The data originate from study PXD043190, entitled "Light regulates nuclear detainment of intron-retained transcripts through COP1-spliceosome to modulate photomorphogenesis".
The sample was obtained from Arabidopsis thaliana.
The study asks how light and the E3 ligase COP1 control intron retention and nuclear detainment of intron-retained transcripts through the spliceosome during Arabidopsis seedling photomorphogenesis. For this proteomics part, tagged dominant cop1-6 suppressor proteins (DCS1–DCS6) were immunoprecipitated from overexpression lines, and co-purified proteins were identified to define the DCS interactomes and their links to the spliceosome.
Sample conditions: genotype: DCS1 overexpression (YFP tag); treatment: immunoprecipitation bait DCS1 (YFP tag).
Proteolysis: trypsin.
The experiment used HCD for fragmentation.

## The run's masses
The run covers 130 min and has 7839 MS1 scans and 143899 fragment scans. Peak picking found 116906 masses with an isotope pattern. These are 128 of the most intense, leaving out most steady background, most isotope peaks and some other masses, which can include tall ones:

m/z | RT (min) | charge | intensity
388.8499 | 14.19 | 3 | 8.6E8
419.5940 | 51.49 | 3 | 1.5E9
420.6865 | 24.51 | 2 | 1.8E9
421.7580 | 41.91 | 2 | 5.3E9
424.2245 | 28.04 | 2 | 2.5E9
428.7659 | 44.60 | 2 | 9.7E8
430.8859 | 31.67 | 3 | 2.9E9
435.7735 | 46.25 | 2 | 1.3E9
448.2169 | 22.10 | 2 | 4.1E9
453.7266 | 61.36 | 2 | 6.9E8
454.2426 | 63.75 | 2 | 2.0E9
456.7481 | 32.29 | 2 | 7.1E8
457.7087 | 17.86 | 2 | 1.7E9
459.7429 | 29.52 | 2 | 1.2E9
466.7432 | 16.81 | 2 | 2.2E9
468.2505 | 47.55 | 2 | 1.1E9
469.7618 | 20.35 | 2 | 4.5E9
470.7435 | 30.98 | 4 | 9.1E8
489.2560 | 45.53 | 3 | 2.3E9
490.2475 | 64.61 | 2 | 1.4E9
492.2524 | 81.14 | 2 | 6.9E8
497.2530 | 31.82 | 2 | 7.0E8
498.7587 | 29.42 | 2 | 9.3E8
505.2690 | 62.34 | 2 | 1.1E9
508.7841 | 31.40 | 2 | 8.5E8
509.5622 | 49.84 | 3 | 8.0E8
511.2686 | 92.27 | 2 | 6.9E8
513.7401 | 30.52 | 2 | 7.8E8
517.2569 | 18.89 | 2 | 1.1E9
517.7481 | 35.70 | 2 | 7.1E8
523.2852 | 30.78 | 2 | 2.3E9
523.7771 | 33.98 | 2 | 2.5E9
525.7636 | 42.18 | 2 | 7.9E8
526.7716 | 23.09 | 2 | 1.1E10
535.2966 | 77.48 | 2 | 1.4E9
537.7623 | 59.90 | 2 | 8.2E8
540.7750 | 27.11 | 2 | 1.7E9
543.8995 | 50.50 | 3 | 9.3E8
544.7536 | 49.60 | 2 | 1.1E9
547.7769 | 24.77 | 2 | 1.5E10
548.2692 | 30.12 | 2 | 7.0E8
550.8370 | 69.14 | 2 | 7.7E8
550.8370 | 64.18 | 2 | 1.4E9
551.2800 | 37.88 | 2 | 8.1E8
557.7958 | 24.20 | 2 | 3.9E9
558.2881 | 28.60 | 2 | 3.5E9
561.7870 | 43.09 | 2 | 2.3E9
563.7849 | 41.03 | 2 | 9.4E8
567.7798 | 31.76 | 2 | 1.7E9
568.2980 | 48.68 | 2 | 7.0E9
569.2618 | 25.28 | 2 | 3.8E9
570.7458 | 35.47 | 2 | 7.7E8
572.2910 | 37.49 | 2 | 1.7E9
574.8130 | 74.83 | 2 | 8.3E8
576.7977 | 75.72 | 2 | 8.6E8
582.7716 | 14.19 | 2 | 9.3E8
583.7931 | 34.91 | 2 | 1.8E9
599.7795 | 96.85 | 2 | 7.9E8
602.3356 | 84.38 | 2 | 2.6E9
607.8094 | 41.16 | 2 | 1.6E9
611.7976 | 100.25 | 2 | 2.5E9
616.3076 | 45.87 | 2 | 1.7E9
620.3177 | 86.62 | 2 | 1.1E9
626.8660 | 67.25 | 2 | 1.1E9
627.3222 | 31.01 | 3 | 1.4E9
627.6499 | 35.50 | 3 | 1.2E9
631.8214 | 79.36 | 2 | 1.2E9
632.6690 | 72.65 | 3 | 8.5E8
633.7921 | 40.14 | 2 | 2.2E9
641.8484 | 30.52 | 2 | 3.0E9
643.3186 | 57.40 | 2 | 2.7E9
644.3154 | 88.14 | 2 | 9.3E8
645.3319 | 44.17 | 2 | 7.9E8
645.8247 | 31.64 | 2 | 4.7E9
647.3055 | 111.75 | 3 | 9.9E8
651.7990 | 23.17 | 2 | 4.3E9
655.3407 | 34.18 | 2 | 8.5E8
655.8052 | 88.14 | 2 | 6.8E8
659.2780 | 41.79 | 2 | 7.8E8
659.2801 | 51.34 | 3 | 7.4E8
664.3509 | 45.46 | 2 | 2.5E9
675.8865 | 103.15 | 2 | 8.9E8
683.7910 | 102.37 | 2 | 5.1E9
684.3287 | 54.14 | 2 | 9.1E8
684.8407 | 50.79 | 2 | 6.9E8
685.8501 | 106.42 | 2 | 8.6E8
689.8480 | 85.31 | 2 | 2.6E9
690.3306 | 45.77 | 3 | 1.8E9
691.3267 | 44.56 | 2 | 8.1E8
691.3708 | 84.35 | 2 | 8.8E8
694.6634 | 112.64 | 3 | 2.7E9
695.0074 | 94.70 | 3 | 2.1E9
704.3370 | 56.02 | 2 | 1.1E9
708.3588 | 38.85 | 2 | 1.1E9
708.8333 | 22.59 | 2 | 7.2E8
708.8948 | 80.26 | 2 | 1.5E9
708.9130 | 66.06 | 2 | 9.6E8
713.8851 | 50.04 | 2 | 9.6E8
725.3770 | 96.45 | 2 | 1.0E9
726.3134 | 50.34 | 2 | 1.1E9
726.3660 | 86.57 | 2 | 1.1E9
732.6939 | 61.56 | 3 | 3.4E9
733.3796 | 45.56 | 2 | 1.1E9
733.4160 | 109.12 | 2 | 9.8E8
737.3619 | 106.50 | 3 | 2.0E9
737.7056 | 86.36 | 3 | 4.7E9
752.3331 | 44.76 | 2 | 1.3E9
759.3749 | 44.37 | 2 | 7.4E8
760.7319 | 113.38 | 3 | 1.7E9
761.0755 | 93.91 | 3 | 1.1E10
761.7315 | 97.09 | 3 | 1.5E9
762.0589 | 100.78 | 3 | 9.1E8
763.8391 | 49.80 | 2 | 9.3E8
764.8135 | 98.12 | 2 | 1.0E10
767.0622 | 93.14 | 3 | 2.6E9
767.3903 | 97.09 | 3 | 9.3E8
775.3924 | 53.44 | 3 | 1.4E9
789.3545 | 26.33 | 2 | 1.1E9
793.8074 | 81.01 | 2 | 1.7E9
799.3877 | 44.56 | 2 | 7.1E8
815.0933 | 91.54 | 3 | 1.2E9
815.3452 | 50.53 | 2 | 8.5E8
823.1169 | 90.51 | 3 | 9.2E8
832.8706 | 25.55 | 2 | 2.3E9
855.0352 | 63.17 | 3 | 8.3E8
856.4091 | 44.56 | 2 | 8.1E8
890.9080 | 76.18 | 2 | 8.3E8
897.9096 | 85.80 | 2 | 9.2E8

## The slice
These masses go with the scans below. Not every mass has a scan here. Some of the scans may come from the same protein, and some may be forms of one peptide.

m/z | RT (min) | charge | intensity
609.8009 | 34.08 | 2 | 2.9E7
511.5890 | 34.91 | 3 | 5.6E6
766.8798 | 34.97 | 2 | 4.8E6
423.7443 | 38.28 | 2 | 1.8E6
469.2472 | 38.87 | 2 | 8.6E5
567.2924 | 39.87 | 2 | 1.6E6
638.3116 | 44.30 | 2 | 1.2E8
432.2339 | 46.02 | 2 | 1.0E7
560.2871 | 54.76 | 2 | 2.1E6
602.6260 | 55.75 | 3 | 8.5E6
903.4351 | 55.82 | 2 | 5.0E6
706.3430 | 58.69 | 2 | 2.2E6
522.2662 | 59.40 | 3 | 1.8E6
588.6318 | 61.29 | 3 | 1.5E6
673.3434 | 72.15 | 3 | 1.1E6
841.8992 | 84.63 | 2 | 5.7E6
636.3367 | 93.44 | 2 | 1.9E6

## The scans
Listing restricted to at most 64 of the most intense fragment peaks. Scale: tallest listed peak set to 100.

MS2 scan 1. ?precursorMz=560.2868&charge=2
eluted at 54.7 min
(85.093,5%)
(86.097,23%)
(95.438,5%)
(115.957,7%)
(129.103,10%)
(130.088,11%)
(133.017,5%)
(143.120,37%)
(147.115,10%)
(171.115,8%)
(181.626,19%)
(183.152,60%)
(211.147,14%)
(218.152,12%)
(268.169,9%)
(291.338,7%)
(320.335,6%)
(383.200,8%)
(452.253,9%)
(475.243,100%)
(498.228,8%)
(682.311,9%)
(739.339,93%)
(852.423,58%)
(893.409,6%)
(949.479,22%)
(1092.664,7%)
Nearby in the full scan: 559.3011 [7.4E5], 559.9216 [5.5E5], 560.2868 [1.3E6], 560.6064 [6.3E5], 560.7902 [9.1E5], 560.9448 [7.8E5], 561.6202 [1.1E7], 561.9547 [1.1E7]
Fragment assignments: 475.243 [y9++], 739.339 [y7], 183.152 [int LP-CO], 852.423 [y8], 143.120 [a2], 86.097 [imm(L/I)], 949.479 [y9], 211.147 [int LP], 218.152 [y2], 130.088 [y1-NH3], 129.103 [y1-H2O], 147.115 [y1], 452.253 [y4], 268.169 [b3], 682.311 [y6], 383.200 [int PLGD], 498.228 [int PLGDD], 171.115 [b2]
Candidate: GLPLGDDYAAK 0.99

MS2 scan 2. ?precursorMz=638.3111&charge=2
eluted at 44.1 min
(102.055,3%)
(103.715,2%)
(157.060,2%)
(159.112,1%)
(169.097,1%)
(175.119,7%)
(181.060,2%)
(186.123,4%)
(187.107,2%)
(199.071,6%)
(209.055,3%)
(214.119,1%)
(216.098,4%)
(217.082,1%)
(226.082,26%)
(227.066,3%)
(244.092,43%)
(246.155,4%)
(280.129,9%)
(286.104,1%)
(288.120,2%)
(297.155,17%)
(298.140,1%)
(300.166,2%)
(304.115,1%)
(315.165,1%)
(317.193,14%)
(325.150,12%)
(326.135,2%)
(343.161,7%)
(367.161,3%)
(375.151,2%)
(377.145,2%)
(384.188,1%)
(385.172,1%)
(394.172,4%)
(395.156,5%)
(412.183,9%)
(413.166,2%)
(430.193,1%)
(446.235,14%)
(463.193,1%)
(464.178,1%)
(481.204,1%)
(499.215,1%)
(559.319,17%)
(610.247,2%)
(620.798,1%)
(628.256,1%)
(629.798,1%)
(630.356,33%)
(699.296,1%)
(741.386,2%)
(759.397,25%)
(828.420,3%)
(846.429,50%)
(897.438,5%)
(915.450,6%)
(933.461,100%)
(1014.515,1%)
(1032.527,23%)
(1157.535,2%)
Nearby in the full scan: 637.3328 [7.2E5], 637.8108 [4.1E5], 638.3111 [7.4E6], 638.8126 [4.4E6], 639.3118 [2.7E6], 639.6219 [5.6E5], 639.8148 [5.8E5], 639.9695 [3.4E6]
Fragment assignments: 933.461 [y9], 846.429 [y8], 244.092 [b2], 630.356 [y6], 226.082 [b2-H2O], 759.397 [y7], 1032.527 [y10], 559.319 [y5], 446.235 [y4], 317.193 [y3], 325.150 [b3-H2O], 412.183 [b4-H2O], 175.119 [y1], 343.161 [b3], 199.071 [int SE-H2O], 915.450 [y9-H2O], 246.155 [y2], 216.098 [a2], 186.123 [int NV-CO], 227.066 [b2-NH3], 102.055 [a1], 828.420 [y8-H2O], 741.386 [y7-H2O], 187.107 [int VS], 413.166 [b4-NH3], 375.151 [int SSEA], 326.135 [b3-NH3], 288.120 [int SEA], 300.166 [y3-NH3], 214.119 [int NV], 315.165 [a3], 286.104 [int SSE-H2O], 430.193 [b4], 159.112 [int VS-CO], 217.082 [int SE], 699.296 [b7-H2O], 1014.515 [y10-H2O], 304.115 [int SSE], 629.798 [precursor-NH3++], 499.215 [b5-H2O], 628.256 [b6-H2O], 169.097 [int VS-H2O]
Candidate: ENVSSEALEAAR 0.99

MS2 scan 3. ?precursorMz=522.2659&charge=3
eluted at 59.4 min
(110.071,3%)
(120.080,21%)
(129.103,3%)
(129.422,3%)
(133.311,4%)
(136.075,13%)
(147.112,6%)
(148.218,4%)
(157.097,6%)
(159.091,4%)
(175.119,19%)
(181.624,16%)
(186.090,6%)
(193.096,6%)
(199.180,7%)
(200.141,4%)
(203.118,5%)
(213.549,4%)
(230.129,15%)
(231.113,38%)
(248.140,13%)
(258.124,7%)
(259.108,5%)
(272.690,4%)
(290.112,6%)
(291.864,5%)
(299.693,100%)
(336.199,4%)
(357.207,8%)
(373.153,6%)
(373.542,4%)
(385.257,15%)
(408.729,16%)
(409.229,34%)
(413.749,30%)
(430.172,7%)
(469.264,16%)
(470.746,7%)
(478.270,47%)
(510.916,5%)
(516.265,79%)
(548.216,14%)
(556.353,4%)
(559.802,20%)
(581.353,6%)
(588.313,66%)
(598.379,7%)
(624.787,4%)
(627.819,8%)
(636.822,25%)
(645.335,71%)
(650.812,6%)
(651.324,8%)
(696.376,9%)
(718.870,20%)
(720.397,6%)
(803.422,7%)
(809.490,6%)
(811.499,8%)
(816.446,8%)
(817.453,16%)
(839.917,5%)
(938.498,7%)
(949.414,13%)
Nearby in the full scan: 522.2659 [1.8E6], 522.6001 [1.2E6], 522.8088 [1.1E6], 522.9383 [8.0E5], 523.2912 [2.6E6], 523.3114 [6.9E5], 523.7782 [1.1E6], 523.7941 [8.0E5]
Fragment assignments: 299.693 [y5++], 516.265 [precursor-H2O+++], 645.335 [y11++], 588.313 [y10++], 478.270 [y8++], 413.749 [y7++], 636.822 [y11-NH3++], 120.080 [imm(F)], 559.802 [y9++], 718.870 [y12++], 175.119 [y1], 469.264 [y8-H2O++], 385.257 [y3], 136.075 [imm(Y)], 248.140 [a2], 949.414 [b8-H2O], 696.376 [y6-NH3], 357.207 [y6++], 258.124 [b2-H2O], 598.379 [y5], 938.498 [y8-NH3], 430.172 [b4-NH3], 373.153 [b3-NH3], 581.353 [y5-NH3], 259.108 [b2-NH3]
Candidate: QFNGYELDGRPLR 0.99

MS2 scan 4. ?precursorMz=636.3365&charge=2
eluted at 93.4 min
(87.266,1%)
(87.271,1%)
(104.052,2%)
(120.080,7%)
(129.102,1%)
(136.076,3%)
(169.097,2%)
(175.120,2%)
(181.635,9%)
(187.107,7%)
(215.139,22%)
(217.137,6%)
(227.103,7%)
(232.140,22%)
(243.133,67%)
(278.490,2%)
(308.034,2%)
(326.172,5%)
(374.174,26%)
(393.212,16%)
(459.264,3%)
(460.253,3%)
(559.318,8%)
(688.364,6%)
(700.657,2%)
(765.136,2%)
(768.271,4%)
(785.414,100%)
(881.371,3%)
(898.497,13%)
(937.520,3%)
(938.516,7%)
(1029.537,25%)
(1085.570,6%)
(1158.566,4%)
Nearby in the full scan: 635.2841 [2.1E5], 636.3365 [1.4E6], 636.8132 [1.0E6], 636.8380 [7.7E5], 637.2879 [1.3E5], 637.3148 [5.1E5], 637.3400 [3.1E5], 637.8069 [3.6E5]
Fragment assignments: 785.414 [y7], 243.133 [b2], 374.174 [b3], 1029.537 [y9], 232.140 [y2], 215.139 [a2], 393.212 [y7++], 898.497 [y8], 559.318 [y5], 227.103 [int PE], 688.364 [y6], 326.172 [int PEV], 460.253 [y4], 175.120 [y1], 104.052 [imm(M)]
Candidate: IEMLPEVLDGR 0.99

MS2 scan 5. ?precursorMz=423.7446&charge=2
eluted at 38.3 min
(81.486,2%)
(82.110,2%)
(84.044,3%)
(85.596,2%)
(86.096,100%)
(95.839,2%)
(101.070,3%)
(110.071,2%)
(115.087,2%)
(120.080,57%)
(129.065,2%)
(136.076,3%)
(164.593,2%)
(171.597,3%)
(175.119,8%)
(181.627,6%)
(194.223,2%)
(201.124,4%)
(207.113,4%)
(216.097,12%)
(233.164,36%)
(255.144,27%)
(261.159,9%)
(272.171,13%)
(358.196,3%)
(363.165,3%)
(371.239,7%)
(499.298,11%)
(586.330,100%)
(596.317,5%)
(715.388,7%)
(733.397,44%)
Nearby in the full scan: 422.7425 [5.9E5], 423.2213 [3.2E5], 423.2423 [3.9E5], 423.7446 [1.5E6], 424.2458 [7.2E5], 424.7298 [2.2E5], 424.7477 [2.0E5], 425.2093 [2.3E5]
Fragment assignments: 586.330 [y5], 86.096 [imm(L/I)], 120.080 [imm(F)], 733.397 [y6], 233.164 [a2], 255.144 [y2-NH3], 272.171 [y2], 216.097 [int SQ], 499.298 [y4], 261.159 [b2], 175.119 [y1], 715.388 [y6-H2O], 371.239 [y3], 101.070 [imm(Q)], 84.044 [imm(Q-NH3)], 363.165 [int FSQ], 358.196 [y6-H2O++]
Candidate: IFSQVPR 0.99

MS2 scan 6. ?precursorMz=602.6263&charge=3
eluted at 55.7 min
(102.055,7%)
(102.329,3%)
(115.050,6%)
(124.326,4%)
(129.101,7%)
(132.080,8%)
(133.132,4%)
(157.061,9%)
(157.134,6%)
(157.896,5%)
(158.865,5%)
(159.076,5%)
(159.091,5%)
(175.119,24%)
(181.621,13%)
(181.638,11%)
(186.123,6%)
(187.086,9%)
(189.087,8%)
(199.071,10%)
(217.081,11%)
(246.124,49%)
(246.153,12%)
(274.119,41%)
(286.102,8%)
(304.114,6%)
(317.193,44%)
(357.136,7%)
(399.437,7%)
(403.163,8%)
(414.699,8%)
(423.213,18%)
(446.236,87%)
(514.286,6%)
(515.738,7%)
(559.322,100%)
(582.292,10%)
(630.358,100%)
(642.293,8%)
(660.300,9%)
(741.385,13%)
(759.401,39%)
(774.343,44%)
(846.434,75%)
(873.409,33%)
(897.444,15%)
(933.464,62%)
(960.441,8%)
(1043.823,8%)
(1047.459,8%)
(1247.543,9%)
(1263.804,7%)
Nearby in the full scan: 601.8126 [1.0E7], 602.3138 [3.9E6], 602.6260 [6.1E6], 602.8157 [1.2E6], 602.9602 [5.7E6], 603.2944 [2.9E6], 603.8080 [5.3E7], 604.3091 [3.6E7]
Relative to scan 2, the neutral mass is about 530.25 Da heavier. The peaks in common include that scan's y1, y3, y4, y5, y6, y7, y8 and y9. Moved by the same mass: scan 2's b2 to 774.343 (b6 here), b3 to 873.409 (b7 here), b4 to 960.441 (b8 here).
Fragment assignments: 559.322 [y5], 630.358 [y6], 446.236 [y4], 846.434 [y8], 933.464 [y9], 246.124 [a2], 774.343 [b6], 317.193 [y3], 274.119 [b2], 759.401 [y7], 873.409 [b7], 175.119 [y1], 741.385 [y7-H2O], 217.081 [int SE], 199.071 [int SE-H2O], 660.300 [b5], 189.087 [int SE-CO], 642.293 [b5-H2O], 960.441 [b8], 286.102 [int SSE-H2O], 403.163 [b3], 102.055 [imm(E)], 304.114 [int SSE], 159.091 [imm(W)]
Candidate: SWEKENVSSEALEAAR 0.99

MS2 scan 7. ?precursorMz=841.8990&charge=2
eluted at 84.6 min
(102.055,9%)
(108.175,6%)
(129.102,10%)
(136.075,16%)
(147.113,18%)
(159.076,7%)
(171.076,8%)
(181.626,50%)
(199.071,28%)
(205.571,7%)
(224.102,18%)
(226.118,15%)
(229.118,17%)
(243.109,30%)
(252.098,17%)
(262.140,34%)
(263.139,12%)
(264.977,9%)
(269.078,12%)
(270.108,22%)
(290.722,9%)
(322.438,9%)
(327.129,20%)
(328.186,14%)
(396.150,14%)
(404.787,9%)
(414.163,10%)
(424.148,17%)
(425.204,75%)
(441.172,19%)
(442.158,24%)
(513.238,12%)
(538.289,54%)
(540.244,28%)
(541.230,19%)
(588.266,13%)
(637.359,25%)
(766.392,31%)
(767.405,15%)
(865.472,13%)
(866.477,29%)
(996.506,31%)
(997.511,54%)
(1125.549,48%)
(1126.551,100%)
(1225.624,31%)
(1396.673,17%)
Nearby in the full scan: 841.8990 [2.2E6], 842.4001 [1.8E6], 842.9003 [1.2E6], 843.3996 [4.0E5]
Fragment assignments: 425.204 [y3], 538.289 [y4], 1125.549 [y9], 262.140 [y2], 766.392 [y6], 996.506 [y8], 243.109 [int AGN], 540.244 [b6-H2O], 199.071 [b2-H2O], 637.359 [y5], 442.158 [b5-NH3], 270.108 [b3-H2O], 327.129 [b4-H2O], 541.230 [b6-NH3], 441.172 [b5-H2O], 147.113 [y1], 229.118 [int VE], 136.075 [imm(Y)], 328.186 [int VEV], 865.472 [y7], 129.102 [y1-H2O], 102.055 [a1], 159.076 [int SA]
Candidate: ESAGNVEMVEVIYDK 0.99

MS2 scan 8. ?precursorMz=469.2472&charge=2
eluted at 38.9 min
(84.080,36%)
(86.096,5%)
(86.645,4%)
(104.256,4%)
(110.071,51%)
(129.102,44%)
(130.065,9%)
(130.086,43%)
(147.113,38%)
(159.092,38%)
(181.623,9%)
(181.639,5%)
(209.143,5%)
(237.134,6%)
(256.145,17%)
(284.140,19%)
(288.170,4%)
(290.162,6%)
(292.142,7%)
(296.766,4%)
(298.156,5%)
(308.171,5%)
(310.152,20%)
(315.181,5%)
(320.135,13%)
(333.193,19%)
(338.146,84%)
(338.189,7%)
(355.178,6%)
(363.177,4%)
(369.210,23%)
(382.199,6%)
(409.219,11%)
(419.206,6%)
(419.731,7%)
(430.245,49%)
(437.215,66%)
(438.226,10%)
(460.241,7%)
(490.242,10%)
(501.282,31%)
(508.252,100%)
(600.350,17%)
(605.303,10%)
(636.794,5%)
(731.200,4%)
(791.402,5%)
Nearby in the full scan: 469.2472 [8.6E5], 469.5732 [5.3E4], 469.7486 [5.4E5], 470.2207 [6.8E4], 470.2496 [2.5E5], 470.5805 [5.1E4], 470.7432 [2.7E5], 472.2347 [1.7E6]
Fragment assignments: 508.252 [b5], 338.146 [b3], 437.215 [b4], 110.071 [imm(H)], 430.245 [y3], 129.102 [y1-H2O], 130.086 [y1-NH3], 147.113 [y1], 159.092 [imm(W)], 84.080 [imm(K-NH3)], 501.282 [y4], 369.210 [y6++], 310.152 [a3], 333.193 [y2], 284.140 [int PW], 256.145 [int PW-CO], 600.350 [y5], 320.135 [b3-H2O], 409.219 [a4], 490.242 [b5-H2O], 605.303 [b6], 460.241 [precursor-H2O++], 419.731 [y7++], 237.134 [int HV], 419.206 [b4-H2O], 355.178 [int APW], 315.181 [y2-H2O], 308.171 [int HVA]
Candidate: [Acetyl]-GTHVAPWK 0.99

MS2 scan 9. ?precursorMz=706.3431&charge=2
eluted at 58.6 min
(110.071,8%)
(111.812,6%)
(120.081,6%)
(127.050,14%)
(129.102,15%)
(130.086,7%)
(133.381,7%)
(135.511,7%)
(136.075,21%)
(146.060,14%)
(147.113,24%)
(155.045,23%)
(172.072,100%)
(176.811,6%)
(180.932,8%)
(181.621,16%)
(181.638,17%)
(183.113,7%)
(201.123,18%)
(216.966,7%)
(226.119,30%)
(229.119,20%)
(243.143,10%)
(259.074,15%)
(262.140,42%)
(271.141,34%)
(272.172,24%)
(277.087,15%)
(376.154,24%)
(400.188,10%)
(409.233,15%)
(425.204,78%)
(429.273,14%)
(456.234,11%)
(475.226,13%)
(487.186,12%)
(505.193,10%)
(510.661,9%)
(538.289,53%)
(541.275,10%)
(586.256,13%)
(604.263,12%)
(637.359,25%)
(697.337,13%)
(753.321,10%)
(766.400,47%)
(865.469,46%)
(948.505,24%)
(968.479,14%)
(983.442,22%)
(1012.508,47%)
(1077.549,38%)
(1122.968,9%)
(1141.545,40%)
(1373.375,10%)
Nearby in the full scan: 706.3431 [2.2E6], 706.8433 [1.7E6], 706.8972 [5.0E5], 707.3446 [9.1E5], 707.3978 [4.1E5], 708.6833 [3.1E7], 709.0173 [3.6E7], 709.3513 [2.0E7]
Against scan 7, the neutral mass is about 271.11 Da lighter. The peaks in common include that scan's y1, y2, y3, y4, y5, y6 and y7.
Fragment assignments: 172.072 [b2], 425.204 [y3], 538.289 [y4], 1012.508 [y8], 766.400 [y6], 865.469 [y7], 262.140 [y2], 1141.545 [y9], 1077.549 [y9-CH4SO], 271.141 [b3], 637.359 [y5], 948.505 [y8-CH4SO], 147.113 [y1], 376.154 [int VEM[Oxidation]], 155.045 [b2-NH3], 136.075 [imm(Y)], 229.119 [int VE], 201.123 [int VE-CO], 277.087 [int EM[Oxidation]], 129.102 [y1-H2O], 259.074 [int EM[Oxidation]-H2O], 697.337 [precursor-H2O++], 475.226 [int VEM[Oxidation]V], 400.188 [b4], 243.143 [a3], 130.086 [y1-NH3]
Candidate: GNVEM[Oxidation]VEVIYDK 0.99

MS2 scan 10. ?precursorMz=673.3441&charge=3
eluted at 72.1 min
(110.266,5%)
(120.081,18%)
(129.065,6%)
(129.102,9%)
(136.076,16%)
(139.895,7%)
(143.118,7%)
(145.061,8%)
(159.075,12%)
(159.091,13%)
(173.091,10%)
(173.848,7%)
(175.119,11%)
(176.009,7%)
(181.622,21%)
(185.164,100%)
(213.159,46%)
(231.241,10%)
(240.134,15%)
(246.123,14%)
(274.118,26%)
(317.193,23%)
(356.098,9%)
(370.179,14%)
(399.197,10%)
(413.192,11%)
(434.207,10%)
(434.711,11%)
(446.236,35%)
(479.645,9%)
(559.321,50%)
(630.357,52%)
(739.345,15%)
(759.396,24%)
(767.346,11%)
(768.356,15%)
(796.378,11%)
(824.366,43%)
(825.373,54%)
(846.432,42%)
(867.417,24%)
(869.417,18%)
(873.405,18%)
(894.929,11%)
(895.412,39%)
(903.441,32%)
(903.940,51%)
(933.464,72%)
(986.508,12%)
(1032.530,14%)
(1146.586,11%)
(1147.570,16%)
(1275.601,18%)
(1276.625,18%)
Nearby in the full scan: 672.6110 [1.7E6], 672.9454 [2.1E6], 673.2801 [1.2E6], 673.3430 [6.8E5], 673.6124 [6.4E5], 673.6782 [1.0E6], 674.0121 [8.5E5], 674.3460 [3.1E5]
Compared with scan 6, this peptide measures about 212.15 Da heavier. Recurring here: that scan's y1, y3, y4, y5, y6, y7, y8 and y9.
Fragment assignments: 185.164 [a2], 933.464 [y9], 630.357 [y6], 903.940 [y16++ isotope], 559.321 [y5], 213.159 [b2], 846.432 [y8], 446.236 [y4], 903.441 [y16++], 274.118 [int SW], 759.396 [y7], 317.193 [y3], 246.123 [int SW-CO], 1032.530 [y10], 159.091 [imm(W)], 175.119 [y1], 894.929 [y16-NH3++]
Candidate: LVSWEKENVSSEALEAAR 0.99

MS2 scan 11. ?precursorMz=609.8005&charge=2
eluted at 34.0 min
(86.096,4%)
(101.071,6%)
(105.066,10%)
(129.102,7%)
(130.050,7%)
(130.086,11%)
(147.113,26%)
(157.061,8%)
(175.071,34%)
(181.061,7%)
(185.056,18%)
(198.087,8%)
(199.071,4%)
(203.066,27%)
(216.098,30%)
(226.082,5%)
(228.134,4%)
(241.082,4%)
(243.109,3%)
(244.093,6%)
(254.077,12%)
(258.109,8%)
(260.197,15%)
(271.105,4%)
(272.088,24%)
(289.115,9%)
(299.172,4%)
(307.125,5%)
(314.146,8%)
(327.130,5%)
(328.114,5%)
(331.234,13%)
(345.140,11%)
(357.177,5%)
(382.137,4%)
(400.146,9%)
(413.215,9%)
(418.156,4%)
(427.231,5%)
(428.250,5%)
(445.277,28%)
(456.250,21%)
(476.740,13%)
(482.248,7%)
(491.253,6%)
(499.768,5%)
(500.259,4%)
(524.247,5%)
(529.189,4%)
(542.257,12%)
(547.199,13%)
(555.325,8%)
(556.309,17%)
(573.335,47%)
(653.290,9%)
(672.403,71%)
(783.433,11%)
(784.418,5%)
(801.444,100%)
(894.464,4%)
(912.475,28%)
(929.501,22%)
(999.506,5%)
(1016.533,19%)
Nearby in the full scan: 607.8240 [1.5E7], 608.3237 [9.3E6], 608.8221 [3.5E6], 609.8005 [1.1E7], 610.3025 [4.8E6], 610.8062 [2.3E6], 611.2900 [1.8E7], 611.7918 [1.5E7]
Fragment assignments: 801.444 [y7], 672.403 [y6], 573.335 [y5], 175.071 [a2], 216.098 [int SQ], 912.475 [y8-NH3], 445.277 [y4], 203.066 [b2], 147.113 [y1], 272.088 [b3-H2O], 929.501 [y8], 456.250 [y8-H2O++], 1016.533 [y9], 185.056 [b2-H2O], 556.309 [y5-NH3], 260.197 [y2], 547.199 [b5], 331.234 [y3], 130.086 [y1-NH3], 783.433 [y7-H2O], 345.140 [int SQE], 413.215 [int VQNA], 400.146 [b4-H2O], 258.109 [int QE], 314.146 [int QNA], 198.087 [int SQ-H2O], 129.102 [y1-H2O], 101.071 [imm(Q)], 499.768 [y9-H2O++], 427.231 [int QNAI], 357.177 [int QEV], 428.250 [y4-NH3], 999.506 [y9-NH3], 784.418 [y7-NH3], 327.130 [int SQE-H2O], 86.096 [imm(L/I)], 299.172 [int NAI], 529.189 [b5-H2O], 418.156 [b4], 500.259 [y9-NH3++], 228.134 [int VQ], 243.109 [int QN]
Candidate: DSSQEVQNAIK 0.99

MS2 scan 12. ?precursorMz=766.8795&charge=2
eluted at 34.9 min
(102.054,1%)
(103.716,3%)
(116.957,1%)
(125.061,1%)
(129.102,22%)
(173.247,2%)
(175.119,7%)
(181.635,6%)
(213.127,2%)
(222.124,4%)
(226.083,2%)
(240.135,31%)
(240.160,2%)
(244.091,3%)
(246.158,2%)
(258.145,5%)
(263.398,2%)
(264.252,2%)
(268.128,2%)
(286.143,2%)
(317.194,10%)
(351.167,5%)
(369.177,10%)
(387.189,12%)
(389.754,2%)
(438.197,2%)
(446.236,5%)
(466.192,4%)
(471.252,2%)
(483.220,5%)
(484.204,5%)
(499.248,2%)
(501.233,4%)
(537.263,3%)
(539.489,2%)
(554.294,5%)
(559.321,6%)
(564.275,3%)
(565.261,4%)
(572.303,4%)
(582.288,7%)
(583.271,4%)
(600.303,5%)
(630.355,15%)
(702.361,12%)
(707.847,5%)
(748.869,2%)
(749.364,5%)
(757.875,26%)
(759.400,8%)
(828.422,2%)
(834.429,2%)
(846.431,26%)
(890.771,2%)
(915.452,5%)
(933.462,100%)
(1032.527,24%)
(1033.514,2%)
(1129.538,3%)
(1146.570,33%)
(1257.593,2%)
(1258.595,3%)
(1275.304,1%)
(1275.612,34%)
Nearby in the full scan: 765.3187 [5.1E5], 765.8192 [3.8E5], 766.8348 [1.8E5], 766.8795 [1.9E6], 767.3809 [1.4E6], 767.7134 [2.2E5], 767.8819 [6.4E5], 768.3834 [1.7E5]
Relative to scan 2, the neutral mass is about 257.14 Da heavier. Recurring here: that scan's y3, y4, y5, y6, y7, y8, y9 and y10. Moved by the same mass: scan 2's b2 to 501.233 (b4 here), b3 to 600.303 (b5 here).
Fragment assignments: 933.462 [y9], 1275.612 [y12], 1146.570 [y11], 240.135 [b2-H2O], 846.431 [y8], 757.875 [precursor-H2O++], 1032.527 [y10], 630.355 [y6], 387.189 [b3], 702.361 [y13++], 369.177 [b3-H2O], 317.194 [y3], 759.400 [y7], 582.288 [b5-H2O], 175.119 [y1], 559.321 [y5], 446.236 [y4], 258.145 [b2], 600.303 [b5], 915.452 [y9-H2O], 483.220 [b4-H2O], 484.204 [b4-NH3], 501.233 [b4], 583.271 [b5-NH3], 572.303 [a5], 1129.538 [y11-NH3], 1258.595 [y12-NH3], 244.091 [int EN], 828.422 [y8-H2O], 226.083 [int EN-H2O], 246.158 [y2], 1257.593 [y12-H2O], 102.054 [a1]
Candidate: EKENVSSEALEAAR 0.99

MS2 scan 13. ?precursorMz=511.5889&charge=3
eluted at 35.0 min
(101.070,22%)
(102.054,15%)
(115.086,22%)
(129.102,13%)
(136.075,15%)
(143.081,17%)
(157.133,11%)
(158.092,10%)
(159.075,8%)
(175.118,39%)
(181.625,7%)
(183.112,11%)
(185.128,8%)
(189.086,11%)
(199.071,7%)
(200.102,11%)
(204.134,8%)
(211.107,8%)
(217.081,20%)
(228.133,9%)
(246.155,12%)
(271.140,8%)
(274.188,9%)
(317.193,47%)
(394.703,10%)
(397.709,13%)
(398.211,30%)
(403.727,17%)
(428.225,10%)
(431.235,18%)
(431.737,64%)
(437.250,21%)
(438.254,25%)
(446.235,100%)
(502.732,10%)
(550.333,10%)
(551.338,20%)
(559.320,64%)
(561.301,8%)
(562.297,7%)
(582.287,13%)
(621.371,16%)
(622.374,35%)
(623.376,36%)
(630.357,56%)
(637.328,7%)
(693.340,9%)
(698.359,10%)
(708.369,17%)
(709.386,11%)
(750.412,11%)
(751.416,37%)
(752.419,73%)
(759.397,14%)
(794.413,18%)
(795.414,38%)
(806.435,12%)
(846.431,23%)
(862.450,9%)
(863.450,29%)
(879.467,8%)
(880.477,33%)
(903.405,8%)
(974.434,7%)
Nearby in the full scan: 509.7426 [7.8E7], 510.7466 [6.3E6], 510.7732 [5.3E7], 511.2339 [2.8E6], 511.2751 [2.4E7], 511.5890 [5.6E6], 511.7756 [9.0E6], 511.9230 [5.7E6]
Same neutral mass as scan 12, in a different charge state and at about the same time. The peaks in common include scan 12's y1, y2, y3, y4, y5, y6, y7 and y8.
Fragment assignments: 446.235 [y4], 559.320 [y5], 630.357 [y6], 317.193 [y3], 175.118 [y1], 846.431 [y8], 102.054 [a1], 759.397 [y7], 582.287 [b5-H2O], 246.155 [y2], 428.225 [y4-H2O], 158.092 [y1-NH3], 903.405 [b8], 974.434 [b9]
Candidate: EKENVSSEALEAAR 0.99

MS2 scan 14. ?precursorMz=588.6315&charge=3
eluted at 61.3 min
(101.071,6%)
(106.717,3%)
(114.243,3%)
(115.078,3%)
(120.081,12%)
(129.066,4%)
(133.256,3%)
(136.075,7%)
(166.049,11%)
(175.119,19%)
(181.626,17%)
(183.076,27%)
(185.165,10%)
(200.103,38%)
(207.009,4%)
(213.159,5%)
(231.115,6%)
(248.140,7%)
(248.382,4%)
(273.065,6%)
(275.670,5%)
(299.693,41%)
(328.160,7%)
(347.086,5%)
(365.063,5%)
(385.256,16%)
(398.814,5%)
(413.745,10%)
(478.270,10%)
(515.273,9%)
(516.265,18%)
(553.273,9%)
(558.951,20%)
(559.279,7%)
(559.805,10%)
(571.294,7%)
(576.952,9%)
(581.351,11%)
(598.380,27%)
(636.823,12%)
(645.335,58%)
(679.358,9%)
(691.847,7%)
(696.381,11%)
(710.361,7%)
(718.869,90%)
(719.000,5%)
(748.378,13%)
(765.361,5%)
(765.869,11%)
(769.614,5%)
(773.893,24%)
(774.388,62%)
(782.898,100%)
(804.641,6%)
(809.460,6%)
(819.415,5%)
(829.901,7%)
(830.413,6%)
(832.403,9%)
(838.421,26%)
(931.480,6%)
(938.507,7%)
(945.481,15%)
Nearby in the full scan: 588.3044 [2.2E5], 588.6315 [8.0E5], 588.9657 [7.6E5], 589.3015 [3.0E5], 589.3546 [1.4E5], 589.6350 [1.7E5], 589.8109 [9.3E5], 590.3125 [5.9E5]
Compared with scan 3, the neutral mass is about 199.10 Da heavier. Recurring here: that scan's y3, y5, y5++, y7++, y8++, y9++, y11++ and y12++.
Fragment assignments: 782.898 [y13++], 718.869 [y12++], 774.388 [y13-NH3++], 645.335 [y11++], 299.693 [y5++], 200.103 [b2], 183.076 [b2-NH3], 598.380 [y5], 838.421 [y14-NH3++], 773.893 [y13-H2O++], 175.119 [y1], 385.256 [y3], 636.823 [y11-NH3++], 120.081 [imm(F)], 581.351 [y5-NH3], 696.381 [y6-NH3], 559.805 [y9++], 478.270 [y8++], 413.745 [y7++], 328.160 [b3], 136.075 [imm(Y)], 710.361 [y12-NH3++], 938.507 [y8-NH3], 101.071 [imm(Q)], 809.460 [y7-NH3]
Candidate: AQQFNGYELDGRPLR 0.99

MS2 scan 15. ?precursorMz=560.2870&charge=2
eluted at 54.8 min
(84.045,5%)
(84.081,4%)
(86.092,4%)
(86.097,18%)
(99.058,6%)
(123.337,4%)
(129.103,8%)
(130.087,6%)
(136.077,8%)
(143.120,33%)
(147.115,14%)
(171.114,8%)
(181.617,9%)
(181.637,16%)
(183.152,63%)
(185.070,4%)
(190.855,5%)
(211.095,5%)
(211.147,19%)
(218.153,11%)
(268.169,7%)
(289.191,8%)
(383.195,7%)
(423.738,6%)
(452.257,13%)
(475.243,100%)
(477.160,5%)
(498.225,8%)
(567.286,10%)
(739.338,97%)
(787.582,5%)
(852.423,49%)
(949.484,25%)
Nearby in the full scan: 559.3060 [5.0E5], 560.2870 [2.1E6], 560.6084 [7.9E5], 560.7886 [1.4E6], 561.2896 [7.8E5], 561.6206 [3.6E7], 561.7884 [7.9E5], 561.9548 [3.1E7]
The same precursor as scan 1 and at about the same time. Shared peaks include that scan's b3, y1, y2, y4, y7, y8, y9 and y9++.
Fragment assignments: 475.243 [y9++], 739.338 [y7], 183.152 [int LP-CO], 852.423 [y8], 143.120 [a2], 949.484 [y9], 211.147 [int LP], 86.097 [imm(L/I)], 147.115 [y1], 452.257 [y4], 218.153 [y2], 567.286 [y5], 498.225 [int PLGDD], 171.114 [b2], 136.077 [imm(Y)], 289.191 [y3], 129.103 [y1-H2O], 383.195 [int PLGD], 268.169 [b3], 130.087 [y1-NH3], 84.081 [imm(K-NH3)]
Candidate: GLPLGDDYAAK 0.99

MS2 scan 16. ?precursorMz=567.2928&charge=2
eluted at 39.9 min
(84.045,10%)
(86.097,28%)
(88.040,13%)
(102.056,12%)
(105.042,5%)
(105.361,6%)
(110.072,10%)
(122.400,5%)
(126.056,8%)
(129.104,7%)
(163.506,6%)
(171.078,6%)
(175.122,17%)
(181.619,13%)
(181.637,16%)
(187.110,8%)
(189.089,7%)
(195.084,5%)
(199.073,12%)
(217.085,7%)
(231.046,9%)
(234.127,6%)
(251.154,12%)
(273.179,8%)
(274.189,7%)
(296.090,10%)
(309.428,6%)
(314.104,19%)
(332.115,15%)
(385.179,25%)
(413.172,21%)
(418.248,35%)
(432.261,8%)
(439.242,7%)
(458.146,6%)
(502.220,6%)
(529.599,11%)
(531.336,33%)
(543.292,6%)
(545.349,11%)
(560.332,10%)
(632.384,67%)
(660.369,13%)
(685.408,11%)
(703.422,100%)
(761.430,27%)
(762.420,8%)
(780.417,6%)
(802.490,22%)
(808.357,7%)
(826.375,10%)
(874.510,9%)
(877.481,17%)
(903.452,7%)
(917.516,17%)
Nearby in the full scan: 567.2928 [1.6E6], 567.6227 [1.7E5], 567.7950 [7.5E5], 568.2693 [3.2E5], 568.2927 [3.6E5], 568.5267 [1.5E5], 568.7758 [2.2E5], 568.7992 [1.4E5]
Fragment assignments: 703.422 [y7], 632.384 [y6], 418.248 [y4], 531.336 [y5], 86.097 [imm(L/I)], 802.490 [y8], 413.172 [b4-H2O], 314.104 [b3-H2O], 175.122 [y1], 917.516 [y9], 332.115 [b3], 88.040 [imm(D)], 199.073 [b2-H2O], 102.056 [a1], 685.408 [y7-H2O], 84.045 [imm(E-H2O)], 187.110 [int SV], 274.189 [y2], 217.085 [b2], 189.089 [a2], 502.220 [b5]
Candidate: ESDVATIGSVR 0.99

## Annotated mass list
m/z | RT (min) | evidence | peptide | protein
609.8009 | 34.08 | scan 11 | DSSQEVQNAIK | CP29B
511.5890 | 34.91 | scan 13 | EKENVSSEALEAAR | RPL10C (or a close relative)
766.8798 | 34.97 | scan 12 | EKENVSSEALEAAR | RPL10C (or a close relative)
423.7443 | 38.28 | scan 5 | IFSQVPR | B''ALPHA (or a close relative)
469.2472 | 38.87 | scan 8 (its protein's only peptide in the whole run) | [Acetyl]-GTHVAPWK | PPOX2 (rests on one peptide)
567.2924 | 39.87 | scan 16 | ESDVATIGSVR | ARC6
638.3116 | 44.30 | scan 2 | ENVSSEALEAAR | RPL10C (or a close relative)
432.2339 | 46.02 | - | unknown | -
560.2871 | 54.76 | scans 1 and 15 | GLPLGDDYAAK | ARC6
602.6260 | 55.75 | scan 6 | SWEKENVSSEALEAAR | RPL10C (or a close relative)
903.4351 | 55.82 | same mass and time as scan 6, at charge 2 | SWEKENVSSEALEAAR | RPL10C (or a close relative)
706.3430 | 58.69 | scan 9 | GNVEM[Oxidation]VEVIYDK | CP29B (or a close relative)
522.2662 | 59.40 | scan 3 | QFNGYELDGRPLR | CP29B
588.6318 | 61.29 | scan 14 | AQQFNGYELDGRPLR | CP29B
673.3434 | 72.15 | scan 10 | LVSWEKENVSSEALEAAR | RPL10C (or a close relative)
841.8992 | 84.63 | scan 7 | ESAGNVEMVEVIYDK | CP29B (or a close relative)
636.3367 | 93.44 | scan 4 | IEMLPEVLDGR | ARC6

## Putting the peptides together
- Scans 1, 4, 15 and 16: 3 peptides of Protein ACCUMULATION AND REPLICATION OF CHLOROPLASTS 6, chloroplastic (ARC6, Q9FIG9). These scans cover residues 276-286, 654-664 and 700-710 of its 801 residues.
- Scans 2, 6, 10, 12 and 13: 4 peptides of Large ribosomal subunit protein uL16x (RPL10C, Q93W22). These scans cover residues 52-69 of its 221 residues. Each could also come from a close relative.
- Scans 3, 7, 9, 11 and 14: 5 peptides of RNA-binding protein CP29B, chloroplastic (CP29B, Q9ZUU4). These scans cover residues 112-126, 149-163 and 253-263 of its 289 residues. 2 of the peptides could also come from a close relative.